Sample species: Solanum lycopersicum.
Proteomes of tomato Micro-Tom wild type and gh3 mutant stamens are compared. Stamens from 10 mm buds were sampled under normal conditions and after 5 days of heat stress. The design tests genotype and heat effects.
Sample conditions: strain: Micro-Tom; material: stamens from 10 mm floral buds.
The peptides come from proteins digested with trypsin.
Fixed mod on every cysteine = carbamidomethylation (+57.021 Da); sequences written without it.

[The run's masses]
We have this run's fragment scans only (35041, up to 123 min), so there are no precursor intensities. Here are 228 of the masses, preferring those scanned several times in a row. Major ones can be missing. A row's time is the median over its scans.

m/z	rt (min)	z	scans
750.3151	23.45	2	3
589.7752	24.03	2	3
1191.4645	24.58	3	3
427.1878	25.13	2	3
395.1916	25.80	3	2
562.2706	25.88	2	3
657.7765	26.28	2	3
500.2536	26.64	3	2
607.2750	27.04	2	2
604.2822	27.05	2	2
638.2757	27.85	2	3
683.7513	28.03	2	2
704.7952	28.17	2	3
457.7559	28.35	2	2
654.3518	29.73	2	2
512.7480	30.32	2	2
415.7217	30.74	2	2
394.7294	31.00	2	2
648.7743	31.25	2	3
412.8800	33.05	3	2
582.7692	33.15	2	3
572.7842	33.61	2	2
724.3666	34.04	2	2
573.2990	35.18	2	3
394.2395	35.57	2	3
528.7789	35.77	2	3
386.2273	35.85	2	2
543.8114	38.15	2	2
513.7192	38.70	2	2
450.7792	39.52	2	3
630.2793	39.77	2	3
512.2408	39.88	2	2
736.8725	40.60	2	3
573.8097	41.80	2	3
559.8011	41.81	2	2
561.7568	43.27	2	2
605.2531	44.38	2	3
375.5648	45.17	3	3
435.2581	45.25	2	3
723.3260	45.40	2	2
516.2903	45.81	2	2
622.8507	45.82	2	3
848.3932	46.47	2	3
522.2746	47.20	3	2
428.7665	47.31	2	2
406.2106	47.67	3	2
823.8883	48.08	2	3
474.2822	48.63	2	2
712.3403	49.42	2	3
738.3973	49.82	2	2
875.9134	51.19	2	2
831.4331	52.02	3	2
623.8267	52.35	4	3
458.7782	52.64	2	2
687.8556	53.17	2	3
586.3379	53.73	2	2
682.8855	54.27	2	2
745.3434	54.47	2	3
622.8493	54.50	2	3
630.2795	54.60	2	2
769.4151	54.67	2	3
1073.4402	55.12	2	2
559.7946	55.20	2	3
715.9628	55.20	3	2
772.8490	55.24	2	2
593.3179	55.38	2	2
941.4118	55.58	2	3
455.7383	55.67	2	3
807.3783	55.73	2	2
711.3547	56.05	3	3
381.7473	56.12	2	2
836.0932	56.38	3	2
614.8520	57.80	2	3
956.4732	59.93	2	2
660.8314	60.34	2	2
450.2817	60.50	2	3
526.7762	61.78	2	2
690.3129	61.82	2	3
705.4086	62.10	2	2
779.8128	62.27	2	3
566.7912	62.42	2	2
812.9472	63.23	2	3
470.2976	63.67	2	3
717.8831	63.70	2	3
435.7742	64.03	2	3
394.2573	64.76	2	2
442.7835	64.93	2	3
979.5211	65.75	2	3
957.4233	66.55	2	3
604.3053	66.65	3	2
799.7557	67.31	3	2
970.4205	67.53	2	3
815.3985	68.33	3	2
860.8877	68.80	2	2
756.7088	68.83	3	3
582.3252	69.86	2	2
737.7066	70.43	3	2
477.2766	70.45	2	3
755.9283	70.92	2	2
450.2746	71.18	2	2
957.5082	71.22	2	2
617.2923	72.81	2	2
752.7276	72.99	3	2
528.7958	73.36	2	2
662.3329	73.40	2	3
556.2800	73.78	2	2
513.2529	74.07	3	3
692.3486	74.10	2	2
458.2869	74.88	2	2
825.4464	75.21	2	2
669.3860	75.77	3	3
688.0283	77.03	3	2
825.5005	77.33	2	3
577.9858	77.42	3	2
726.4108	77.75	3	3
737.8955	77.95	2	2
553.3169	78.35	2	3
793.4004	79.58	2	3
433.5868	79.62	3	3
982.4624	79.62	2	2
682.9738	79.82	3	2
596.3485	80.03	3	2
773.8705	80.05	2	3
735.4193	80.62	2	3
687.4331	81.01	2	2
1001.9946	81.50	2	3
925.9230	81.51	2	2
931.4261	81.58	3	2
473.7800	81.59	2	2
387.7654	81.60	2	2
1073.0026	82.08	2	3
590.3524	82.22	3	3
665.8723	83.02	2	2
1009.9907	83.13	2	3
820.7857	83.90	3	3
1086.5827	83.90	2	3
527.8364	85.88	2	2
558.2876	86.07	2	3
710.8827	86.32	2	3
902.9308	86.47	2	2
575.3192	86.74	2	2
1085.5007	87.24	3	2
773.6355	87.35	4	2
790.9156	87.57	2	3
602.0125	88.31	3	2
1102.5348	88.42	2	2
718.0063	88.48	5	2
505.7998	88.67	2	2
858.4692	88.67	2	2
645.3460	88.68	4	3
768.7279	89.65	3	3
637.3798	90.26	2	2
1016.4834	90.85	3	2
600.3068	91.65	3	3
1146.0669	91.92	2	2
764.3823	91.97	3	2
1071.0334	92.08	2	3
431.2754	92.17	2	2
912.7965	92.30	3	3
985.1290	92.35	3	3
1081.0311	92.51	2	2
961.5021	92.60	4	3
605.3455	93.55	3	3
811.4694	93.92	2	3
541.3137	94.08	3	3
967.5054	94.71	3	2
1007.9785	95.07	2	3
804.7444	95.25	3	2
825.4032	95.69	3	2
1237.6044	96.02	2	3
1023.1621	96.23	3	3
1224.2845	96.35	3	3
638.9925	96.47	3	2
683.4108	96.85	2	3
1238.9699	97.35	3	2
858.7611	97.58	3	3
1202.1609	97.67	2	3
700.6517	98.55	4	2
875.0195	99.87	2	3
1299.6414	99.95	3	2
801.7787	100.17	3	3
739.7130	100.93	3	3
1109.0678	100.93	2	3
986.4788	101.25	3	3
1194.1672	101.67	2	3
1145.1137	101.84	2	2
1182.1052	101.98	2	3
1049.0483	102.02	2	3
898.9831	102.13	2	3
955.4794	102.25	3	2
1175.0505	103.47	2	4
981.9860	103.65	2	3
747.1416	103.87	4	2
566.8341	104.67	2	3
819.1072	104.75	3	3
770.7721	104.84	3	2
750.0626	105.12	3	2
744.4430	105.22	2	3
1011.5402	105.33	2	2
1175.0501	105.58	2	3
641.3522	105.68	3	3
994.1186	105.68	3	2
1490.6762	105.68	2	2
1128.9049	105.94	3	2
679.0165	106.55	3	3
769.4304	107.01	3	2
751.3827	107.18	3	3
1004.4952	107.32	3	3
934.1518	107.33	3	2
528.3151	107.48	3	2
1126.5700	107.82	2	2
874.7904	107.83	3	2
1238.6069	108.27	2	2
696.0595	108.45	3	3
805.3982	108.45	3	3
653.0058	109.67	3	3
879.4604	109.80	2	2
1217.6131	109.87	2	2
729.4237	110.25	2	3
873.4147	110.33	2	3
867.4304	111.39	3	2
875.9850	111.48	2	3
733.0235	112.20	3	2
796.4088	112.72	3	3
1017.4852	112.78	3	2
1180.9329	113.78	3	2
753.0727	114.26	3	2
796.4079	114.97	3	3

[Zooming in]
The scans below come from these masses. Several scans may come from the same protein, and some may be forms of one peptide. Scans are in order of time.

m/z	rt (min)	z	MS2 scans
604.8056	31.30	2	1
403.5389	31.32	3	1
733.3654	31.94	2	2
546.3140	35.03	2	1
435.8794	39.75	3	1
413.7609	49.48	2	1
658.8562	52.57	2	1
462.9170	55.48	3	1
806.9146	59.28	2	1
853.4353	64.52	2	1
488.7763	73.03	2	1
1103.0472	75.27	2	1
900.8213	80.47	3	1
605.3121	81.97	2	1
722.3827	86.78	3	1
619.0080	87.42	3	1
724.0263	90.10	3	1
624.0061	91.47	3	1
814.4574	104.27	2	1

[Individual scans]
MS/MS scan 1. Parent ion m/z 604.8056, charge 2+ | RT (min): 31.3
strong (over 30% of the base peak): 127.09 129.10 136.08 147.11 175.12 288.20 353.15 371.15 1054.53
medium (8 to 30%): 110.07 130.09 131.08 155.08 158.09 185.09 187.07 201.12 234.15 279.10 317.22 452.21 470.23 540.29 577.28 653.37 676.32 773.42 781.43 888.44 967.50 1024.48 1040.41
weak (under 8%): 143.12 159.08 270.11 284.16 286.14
Annotated peaks: 175.12 is y1, 288.20 is y2, 540.29 is y4, 653.37 is y5, 781.43 is y6, 967.50 is y8, 1054.53 is y9, 155.08 is b2, 158.09 is y1-NH3, 127.09 is a2, 371.15 is PSGE internal, 110.07 is imm. H
Top candidate: GPSGEQIHDLR (almost certain)

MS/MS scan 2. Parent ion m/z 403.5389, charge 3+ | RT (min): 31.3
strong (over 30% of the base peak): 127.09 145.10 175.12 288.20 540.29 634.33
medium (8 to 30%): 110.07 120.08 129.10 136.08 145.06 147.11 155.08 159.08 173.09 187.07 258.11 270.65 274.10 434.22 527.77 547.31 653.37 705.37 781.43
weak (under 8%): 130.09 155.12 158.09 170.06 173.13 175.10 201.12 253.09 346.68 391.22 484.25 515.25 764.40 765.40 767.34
The same neutral mass as scan 1, at another charge and at about the same time. Shared peaks include scan 1's b2, y1, y2, y4, y5 and y6.
Annotated peaks: 175.12 is y1, 288.20 is y2, 540.29 is y4, 270.65 is y4++, 653.37 is y5, 781.43 is y6, 391.22 is y6++, 484.25 is y8++, 527.77 is y9++, 155.08 is b2, 158.09 is y1-NH3, 764.40 is y6-NH3, 127.09 is a2, 145.06 is SG internal, 159.08 is GE-CO internal, 187.07 is GE internal, 253.09 is HD internal, 258.11 is EQ internal, 274.10 is SGE internal, 110.07 is imm. H
Top candidate: GPSGEQIHDLR (almost certain)

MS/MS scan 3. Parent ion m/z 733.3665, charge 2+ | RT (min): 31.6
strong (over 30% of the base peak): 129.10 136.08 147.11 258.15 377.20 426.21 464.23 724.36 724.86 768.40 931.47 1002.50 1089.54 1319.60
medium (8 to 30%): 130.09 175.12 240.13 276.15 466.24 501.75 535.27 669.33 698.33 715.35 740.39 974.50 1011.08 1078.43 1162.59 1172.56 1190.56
Annotated peaks: 147.11 is y1, 276.15 is y2, 377.20 is y3, 464.23 is y4, 535.27 is y5, 698.33 is y6, 426.21 is b4, 669.33 is b7, 768.40 is b8, 931.47 is b9, 466.24 is b9++, 1002.50 is b10, 501.75 is b10++, 1089.54 is b11, 1190.56 is b12, 1319.60 is b13, 129.10 is y1-H2O, 130.09 is y1-NH3, 258.15 is y2-H2O, 1172.56 is b12-H2O, 974.50 is a10, 1162.59 is a12, 724.36 is p-H2O++, 724.86 is p-NH3++, 136.08 is imm. Y
Top candidate: RPGDATAVYASTEK (almost certain)

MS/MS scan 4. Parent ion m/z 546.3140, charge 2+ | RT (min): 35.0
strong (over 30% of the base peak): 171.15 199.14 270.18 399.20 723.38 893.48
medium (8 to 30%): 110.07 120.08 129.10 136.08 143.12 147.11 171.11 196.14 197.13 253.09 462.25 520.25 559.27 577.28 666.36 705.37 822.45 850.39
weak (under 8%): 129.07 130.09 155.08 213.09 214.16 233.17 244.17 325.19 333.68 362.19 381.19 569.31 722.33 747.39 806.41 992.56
Annotated peaks: 147.11 is y1, 399.20 is y3, 569.31 is y5, 666.36 is y6, 333.68 is y6++, 723.38 is y7, 362.19 is y7++, 822.45 is y8, 893.48 is y9, 992.56 is y10, 199.14 is b2, 270.18 is b3, 129.10 is y1-H2O, 130.09 is y1-NH3, 381.19 is y3-H2O, 705.37 is y7-H2O, 171.15 is a2, 143.12 is VA-CO internal, 155.08 is GP internal, 171.11 is VA internal, 253.09 is HD internal, 325.19 is AVGP internal, 520.25 is PGLHD internal, 110.07 is imm. H
Top candidate: VVAVGPGLHDK (almost certain)

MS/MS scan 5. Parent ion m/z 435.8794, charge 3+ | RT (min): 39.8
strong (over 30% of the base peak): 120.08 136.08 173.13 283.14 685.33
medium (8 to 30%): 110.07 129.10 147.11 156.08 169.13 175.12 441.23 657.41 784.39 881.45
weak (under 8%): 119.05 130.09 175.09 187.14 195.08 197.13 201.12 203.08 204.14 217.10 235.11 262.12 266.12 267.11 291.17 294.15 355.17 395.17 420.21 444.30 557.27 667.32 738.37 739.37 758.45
Annotated peaks: 147.11 is y1, 204.14 is y2, 291.17 is y3, 420.21 is y4, 557.27 is y5, 685.33 is y7, 784.39 is y8, 881.45 is y9, 441.23 is y9++, 129.10 is y1-H2O, 130.09 is y1-NH3, 667.32 is y7-H2O, 283.14 is a2, 169.13 is PV-CO internal, 197.13 is PV internal, 262.12 is FN internal, 266.12 is GAH internal, 267.11 is HE internal, 395.17 is GAHE internal, 110.07 is imm. H, 120.08 is imm. F, 136.08 is imm. Y
Top candidate: YFNPVGAHESGK (almost certain)

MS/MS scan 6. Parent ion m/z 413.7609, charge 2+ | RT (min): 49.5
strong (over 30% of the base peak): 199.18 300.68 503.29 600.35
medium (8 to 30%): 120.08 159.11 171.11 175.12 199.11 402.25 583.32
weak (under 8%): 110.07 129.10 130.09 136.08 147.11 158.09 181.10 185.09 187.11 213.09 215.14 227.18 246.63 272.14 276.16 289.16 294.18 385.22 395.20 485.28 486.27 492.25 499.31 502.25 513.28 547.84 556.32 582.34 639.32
Annotated peaks: 175.12 is y1, 289.16 is y2, 402.25 is y3, 503.29 is y4, 600.35 is y5, 300.68 is y5++, 227.18 is b2, 158.09 is y1-NH3, 272.14 is y2-NH3, 385.22 is y3-NH3, 485.28 is y4-H2O, 486.27 is y4-NH3, 582.34 is y5-H2O, 583.32 is y5-NH3, 199.18 is a2, 171.11 is PT-CO internal, 181.10 is PT-H2O internal, 199.11 is PT internal, 215.14 is TL internal
Top candidate: LIPTLNR (more likely than not) / LIPTINR (less likely)

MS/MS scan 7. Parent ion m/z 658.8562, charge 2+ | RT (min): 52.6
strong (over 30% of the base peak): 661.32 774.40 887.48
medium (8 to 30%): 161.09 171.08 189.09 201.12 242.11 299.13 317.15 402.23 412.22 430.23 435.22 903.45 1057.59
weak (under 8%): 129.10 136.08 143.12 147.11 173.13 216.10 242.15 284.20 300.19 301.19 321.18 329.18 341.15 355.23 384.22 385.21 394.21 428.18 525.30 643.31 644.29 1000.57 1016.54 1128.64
Annotated peaks: 147.11 is y1, 321.18 is y3, 435.22 is y4, 661.32 is y6, 774.40 is y7, 887.48 is y8, 1000.57 is y9, 1057.59 is y10, 1128.64 is y11, 189.09 is b2, 317.15 is b4, 430.23 is b5, 129.10 is y1-H2O, 643.31 is y6-H2O, 644.29 is y6-NH3, 171.08 is b2-H2O, 242.11 is b3-H2O, 299.13 is b4-H2O, 412.22 is b5-H2O, 525.30 is b6-H2O, 161.09 is a2, 402.23 is a5, 216.10 is SAG internal, 242.15 is AGI internal, 284.20 is GIL internal, 329.18 is SAGI internal, 341.15 is PEN internal, 355.23 is AGIL internal, 428.18 is PENS internal
Top candidate: TSAGILLPENSSK (almost certain)

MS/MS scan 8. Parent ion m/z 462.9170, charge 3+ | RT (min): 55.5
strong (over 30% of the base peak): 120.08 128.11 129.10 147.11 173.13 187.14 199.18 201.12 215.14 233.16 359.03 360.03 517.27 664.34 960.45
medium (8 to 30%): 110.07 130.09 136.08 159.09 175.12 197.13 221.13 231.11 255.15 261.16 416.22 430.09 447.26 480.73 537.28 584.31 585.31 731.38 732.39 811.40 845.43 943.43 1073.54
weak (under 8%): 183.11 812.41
Annotated peaks: 147.11 is y1, 447.26 is y4, 584.31 is y5, 731.38 is y6, 845.43 is y7, 960.45 is y8, 480.73 is y8++, 1073.54 is y9, 537.28 is y9++, 201.12 is b2, 129.10 is y1-H2O, 130.09 is y1-NH3, 943.43 is y8-NH3, 585.31 is y10-NH3++, 183.11 is b2-H2O, 173.13 is a2, 187.14 is TI-CO internal, 197.13 is TI-H2O internal, 215.14 is TI internal, 110.07 is imm. H, 120.08 is imm. F
Top candidate: VTIIDNFHNSVK (almost certain)

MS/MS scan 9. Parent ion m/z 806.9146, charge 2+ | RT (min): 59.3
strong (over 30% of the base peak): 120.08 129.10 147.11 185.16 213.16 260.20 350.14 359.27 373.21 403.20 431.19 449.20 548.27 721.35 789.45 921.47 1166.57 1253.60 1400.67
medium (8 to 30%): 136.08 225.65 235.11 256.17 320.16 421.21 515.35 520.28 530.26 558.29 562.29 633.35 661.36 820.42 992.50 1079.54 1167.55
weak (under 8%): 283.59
Annotated peaks: 147.11 is y1, 373.21 is y3, 558.29 is y5, 721.35 is y6, 820.42 is y7, 921.47 is y8, 992.50 is y9, 1079.54 is y10, 1166.57 is y11, 1253.60 is y12, 1400.67 is y13, 213.16 is b2, 129.10 is y1-H2O, 185.16 is a2, 235.11 is FS internal, 320.16 is VYG internal, 421.21 is VFSS internal, 120.08 is imm. F, 136.08 is imm. Y
Top candidate: LVFSSSATVYGQPEK (almost certain)

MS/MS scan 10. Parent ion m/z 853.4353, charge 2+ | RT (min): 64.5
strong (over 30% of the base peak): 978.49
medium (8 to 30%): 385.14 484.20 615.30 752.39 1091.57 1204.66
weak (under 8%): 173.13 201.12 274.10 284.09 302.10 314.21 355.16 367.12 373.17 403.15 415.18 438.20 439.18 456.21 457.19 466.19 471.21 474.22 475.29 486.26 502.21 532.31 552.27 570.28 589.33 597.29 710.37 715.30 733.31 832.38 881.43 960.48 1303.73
Annotated peaks: 475.29 is y4, 532.31 is y5, 589.33 is y6, 752.39 is y7, 881.43 is y8, 978.49 is y9, 1091.57 is y10, 1204.66 is y11, 1303.73 is y12, 302.10 is b3, 403.15 is b4, 502.21 is b5, 615.30 is b6, 960.48 is y9-H2O, 284.09 is b3-H2O, 385.14 is b4-H2O, 484.20 is b5-H2O, 597.29 is b6-H2O, 710.37 is b7-H2O, 274.10 is a3, 474.22 is a5, 173.13 is TV-CO internal, 201.12 is TV internal, 314.21 is TVL internal, 373.17 is GDTV internal
Top candidate: EGDTVLLPEYGGTQVK (almost certain)

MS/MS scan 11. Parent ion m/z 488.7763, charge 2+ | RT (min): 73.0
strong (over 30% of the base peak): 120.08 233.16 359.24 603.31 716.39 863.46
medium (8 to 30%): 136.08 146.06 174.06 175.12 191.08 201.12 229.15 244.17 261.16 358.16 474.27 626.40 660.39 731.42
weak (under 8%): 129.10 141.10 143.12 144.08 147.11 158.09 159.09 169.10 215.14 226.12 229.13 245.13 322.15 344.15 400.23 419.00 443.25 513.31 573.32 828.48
Annotated peaks: 175.12 is y1, 359.24 is y3, 474.27 is y4, 603.31 is y5, 716.39 is y6, 863.46 is y7, 261.16 is b2, 158.09 is y1-NH3, 229.13 is y2-NH3, 233.16 is a2, 358.16 is LED internal, 120.08 is imm. F
Top candidate: LFLEDIAR (almost certain)

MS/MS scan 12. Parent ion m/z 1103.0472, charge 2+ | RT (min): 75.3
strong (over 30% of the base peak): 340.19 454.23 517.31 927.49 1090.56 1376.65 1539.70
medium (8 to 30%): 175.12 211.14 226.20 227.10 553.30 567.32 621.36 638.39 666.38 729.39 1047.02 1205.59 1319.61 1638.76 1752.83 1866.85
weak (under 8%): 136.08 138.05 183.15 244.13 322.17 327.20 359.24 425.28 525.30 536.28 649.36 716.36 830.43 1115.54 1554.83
Annotated peaks: 175.12 is y1, 359.24 is y3, 517.31 is y5, 729.39 is y7, 830.43 is y8, 927.49 is y9, 1090.56 is y10, 1205.59 is y11, 1319.61 is y12, 1376.65 is y13, 1539.70 is y14, 1638.76 is y15, 1752.83 is y16, 211.14 is b2, 340.19 is b3, 567.32 is b5, 666.38 is b6, 1115.54 is b10, 322.17 is b3-H2O, 649.36 is b6-NH3, 183.15 is a2, 638.39 is a6, 227.10 is PE internal, 327.20 is LNV internal, 454.23 is PELN internal, 553.30 is PELNV internal, 716.36 is PELNVY internal, 136.08 is imm. Y
Top candidate: LPELNVYGNDYPTPDGTAIR (almost certain)

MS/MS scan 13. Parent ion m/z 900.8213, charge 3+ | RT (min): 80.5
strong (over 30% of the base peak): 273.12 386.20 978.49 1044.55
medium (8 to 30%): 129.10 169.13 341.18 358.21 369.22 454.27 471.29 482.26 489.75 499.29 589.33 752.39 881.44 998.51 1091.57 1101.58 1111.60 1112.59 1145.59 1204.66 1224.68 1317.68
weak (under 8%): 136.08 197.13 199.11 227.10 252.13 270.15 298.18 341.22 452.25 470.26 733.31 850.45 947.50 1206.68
Against scan 10, this peptide measures about 994.59 Da heavier. The peaks in common include scan 10's y6, y7, y8, y9, y10 and y11.
Annotated peaks: 589.33 is y6, 752.39 is y7, 881.44 is y8, 978.49 is y9, 489.75 is y9++, 1091.57 is y10, 1204.66 is y11, 1101.58 is y21++, 273.12 is b3, 386.20 is b4, 499.29 is b5, 129.10 is y1-H2O, 1044.55 is y20-NH3++, 482.26 is b5-NH3, 358.21 is a4, 471.29 is a5, 199.11 is PT internal, 227.10 is PE internal, 252.13 is PTA-H2O internal, 270.15 is PTA internal, 341.22 is NLI internal, 369.22 is PTAV internal, 136.08 is imm. Y
Top candidate: TGNLIPTAVKEGDTVLLPEYGGTQVK (highly likely)

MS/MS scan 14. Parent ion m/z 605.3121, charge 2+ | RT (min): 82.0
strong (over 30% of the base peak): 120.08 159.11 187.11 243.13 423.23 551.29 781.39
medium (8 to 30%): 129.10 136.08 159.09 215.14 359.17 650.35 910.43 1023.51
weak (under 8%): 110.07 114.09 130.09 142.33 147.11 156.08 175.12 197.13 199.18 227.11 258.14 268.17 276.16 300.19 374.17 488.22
Annotated peaks: 147.11 is y1, 276.16 is y2, 423.23 is y3, 551.29 is y5, 650.35 is y6, 781.39 is y7, 910.43 is y8, 1023.51 is y9, 187.11 is b2, 300.19 is b3, 129.10 is y1-H2O, 130.09 is y1-NH3, 258.14 is y2-H2O, 159.11 is a2, 215.14 is LE-CO internal, 243.13 is LE internal, 359.17 is MVGA internal, 374.17 is LEM internal, 120.08 is imm. F
Top candidate: SVLEMVGAFEK (almost certain)

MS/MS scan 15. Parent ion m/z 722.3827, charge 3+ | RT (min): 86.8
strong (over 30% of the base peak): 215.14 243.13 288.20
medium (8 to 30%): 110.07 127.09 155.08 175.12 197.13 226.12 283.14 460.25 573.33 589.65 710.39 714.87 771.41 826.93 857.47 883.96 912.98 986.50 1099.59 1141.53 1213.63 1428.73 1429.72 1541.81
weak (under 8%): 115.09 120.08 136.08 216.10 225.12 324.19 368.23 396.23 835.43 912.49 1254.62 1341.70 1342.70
Annotated peaks: 175.12 is y1, 288.20 is y2, 460.25 is y4, 573.33 is y5, 710.39 is y6, 857.47 is y7, 986.50 is y8, 1099.59 is y9, 1213.63 is y10, 1341.70 is y11, 1428.73 is y12, 714.87 is y12++, 1541.81 is y13, 771.41 is y13++, 835.43 is y14++, 883.96 is y15++, 243.13 is b2, 826.93 is y14-NH3++, 225.12 is b2-H2O, 324.19 is b3-H2O, 215.14 is a2, 127.09 is GP-CO internal, 155.08 is GP internal, 216.10 is SQ internal, 226.12 is PQ internal, 283.14 is GPQ internal, 396.23 is GPQL internal, 110.07 is imm. H, 120.08 is imm. F, 1342.70 is y11 isotope
Top candidate: ELVGPQLSQNLEFHLGDIR (almost certain)

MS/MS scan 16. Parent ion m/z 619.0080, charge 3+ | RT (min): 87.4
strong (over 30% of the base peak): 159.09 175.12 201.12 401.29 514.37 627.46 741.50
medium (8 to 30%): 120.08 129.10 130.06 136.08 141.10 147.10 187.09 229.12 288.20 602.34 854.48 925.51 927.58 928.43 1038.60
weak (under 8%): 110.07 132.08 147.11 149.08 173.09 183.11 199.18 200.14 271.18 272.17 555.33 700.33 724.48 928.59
Annotated peaks: 175.12 is y1, 288.20 is y2, 401.29 is y3, 514.37 is y4, 627.46 is y5, 741.50 is y6, 927.58 is y7, 229.12 is b2, 928.43 is b8, 271.18 is y2-NH3, 724.48 is y6-NH3, 201.12 is a2, 200.14 is KA internal, 159.09 is imm. W
Top candidate: DIQKADQEWNIILLR (almost certain)

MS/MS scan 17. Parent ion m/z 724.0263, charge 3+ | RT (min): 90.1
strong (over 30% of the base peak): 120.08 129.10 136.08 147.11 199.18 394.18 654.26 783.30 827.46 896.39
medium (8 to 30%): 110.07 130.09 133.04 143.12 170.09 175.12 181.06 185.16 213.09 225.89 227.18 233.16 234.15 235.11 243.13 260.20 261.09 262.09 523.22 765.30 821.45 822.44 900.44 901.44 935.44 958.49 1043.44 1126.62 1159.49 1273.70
Annotated peaks: nothing assigned
Top candidate: unidentified

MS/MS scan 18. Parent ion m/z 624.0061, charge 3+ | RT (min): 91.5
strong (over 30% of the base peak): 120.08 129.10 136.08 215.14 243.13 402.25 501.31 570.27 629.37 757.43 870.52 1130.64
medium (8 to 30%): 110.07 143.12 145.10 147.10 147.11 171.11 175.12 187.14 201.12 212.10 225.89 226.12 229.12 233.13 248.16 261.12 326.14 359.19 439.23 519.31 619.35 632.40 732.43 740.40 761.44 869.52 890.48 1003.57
Annotated peaks: 175.12 is y1, 402.25 is y4, 501.31 is y5, 629.37 is y6, 757.43 is y7, 870.52 is y8, 1130.64 is y10, 171.11 is b2, 740.40 is y7-NH3, 143.12 is a2, 212.10 is PN internal, 233.13 is PY-CO internal, 261.12 is PY internal, 326.14 is PNN internal, 439.23 is IPNN internal, 570.27 is PNNLM internal, 136.08 is imm. Y
Top candidate: GIPNNLMPYIQQVAVGR (almost certain)

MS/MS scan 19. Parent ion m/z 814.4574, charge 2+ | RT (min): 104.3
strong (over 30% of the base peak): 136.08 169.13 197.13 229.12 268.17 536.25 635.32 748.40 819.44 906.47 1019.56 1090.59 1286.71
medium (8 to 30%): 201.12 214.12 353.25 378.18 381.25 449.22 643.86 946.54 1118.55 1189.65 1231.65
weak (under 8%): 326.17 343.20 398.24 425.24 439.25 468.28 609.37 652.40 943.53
Annotated peaks: 378.18 is y3, 449.22 is y4, 536.25 is y5, 635.32 is y6, 748.40 is y7, 819.44 is y8, 906.47 is y9, 1019.56 is y10, 1090.59 is y11, 1189.65 is y12, 1286.71 is y13, 643.86 is y13++, 229.12 is b2, 439.25 is b4, 609.37 is b6, 201.12 is a2, 169.13 is PV-CO internal, 197.13 is PV internal, 268.17 is PVA internal, 326.17 is DIP internal, 343.20 is ALSA internal, 381.25 is IPVA internal, 425.24 is DIPV internal, 468.28 is PVALS internal
Top candidate: LDIPVALSALVSACAK (almost certain)

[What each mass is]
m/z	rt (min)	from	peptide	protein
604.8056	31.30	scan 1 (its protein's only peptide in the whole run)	GPSGEQIHDLR	GOLD domain-containing protein (A0A3Q7J5K3) (rests on one peptide)
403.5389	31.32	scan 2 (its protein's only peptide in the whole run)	GPSGEQIHDLR	GOLD domain-containing protein (A0A3Q7J5K3) (rests on one peptide)
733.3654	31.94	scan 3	RPGDATAVYASTEK	UDP-glucose 4-epimerase (A0A3Q7IPZ1)
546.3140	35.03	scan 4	VVAVGPGLHDK	Protein disulfide-isomerase (A0A3Q7HI26)
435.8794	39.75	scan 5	YFNPVGAHESGK	UDP-glucose 4-epimerase (A0A3Q7IPZ1)
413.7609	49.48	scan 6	LIPTLNR (I or L uncertain)	Protein disulfide-isomerase (A0A3Q7HI26)
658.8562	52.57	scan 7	TSAGILLPENSSK	Protein disulfide-isomerase (A0A3Q7HI26)
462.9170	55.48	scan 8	VTIIDNFHNSVK	UDP-glucose 4-epimerase (A0A3Q7IPZ1)
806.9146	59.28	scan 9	LVFSSSATVYGQPEK	UDP-glucose 4-epimerase (A0A3Q7IPZ1)
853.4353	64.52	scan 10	EGDTVLLPEYGGTQVK	Protein disulfide-isomerase (A0A3Q7HI26)
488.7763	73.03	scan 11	LFLEDIAR	UDP-glucose 4-epimerase (A0A3Q7IPZ1)
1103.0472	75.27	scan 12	LPELNVYGNDYPTPDGTAIR	UDP-glucose 4-epimerase (A0A3Q7IPZ1)
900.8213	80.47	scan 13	TGNLIPTAVKEGDTVLLPEYGGTQVK	Protein disulfide-isomerase (A0A3Q7HI26)
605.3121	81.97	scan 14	SVLEMVGAFEK	UDP-glucose 4-epimerase (A0A3Q7IPZ1)
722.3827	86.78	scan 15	ELVGPQLSQNLEFHLGDIR	UDP-glucose 4-epimerase (A0A3Q7IPZ1)
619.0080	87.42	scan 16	DIQKADQEWNIILLR	UDP-glucose 4-epimerase (A0A3Q7IPZ1)
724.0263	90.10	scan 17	unknown	-
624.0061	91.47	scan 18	GIPNNLMPYIQQVAVGR	UDP-glucose 4-epimerase (A0A3Q7IPZ1)
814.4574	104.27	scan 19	LDIPVALSALVSACAK	Bifunctional inhibitor/plant lipid transfer protein/seed storage helical domain-containing protein (A0A3Q7GW26)

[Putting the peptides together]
- Scans 3, 5, 8, 9, 11, 12, 14, 15, 16 and 18: 10 peptides of UDP-glucose 4-epimerase (A0A3Q7IPZ1). These scans cover residues 33-44, 52-70, 163-177, 197-231, 238-274, 313-323 and 337-350 of its 385 residues.
- Scans 4, 6, 7, 10 and 13: 5 peptides of Protein disulfide-isomerase (A0A3Q7HI26). These scans cover residues 5-11, 23-35 and 41-77 of its 534 residues.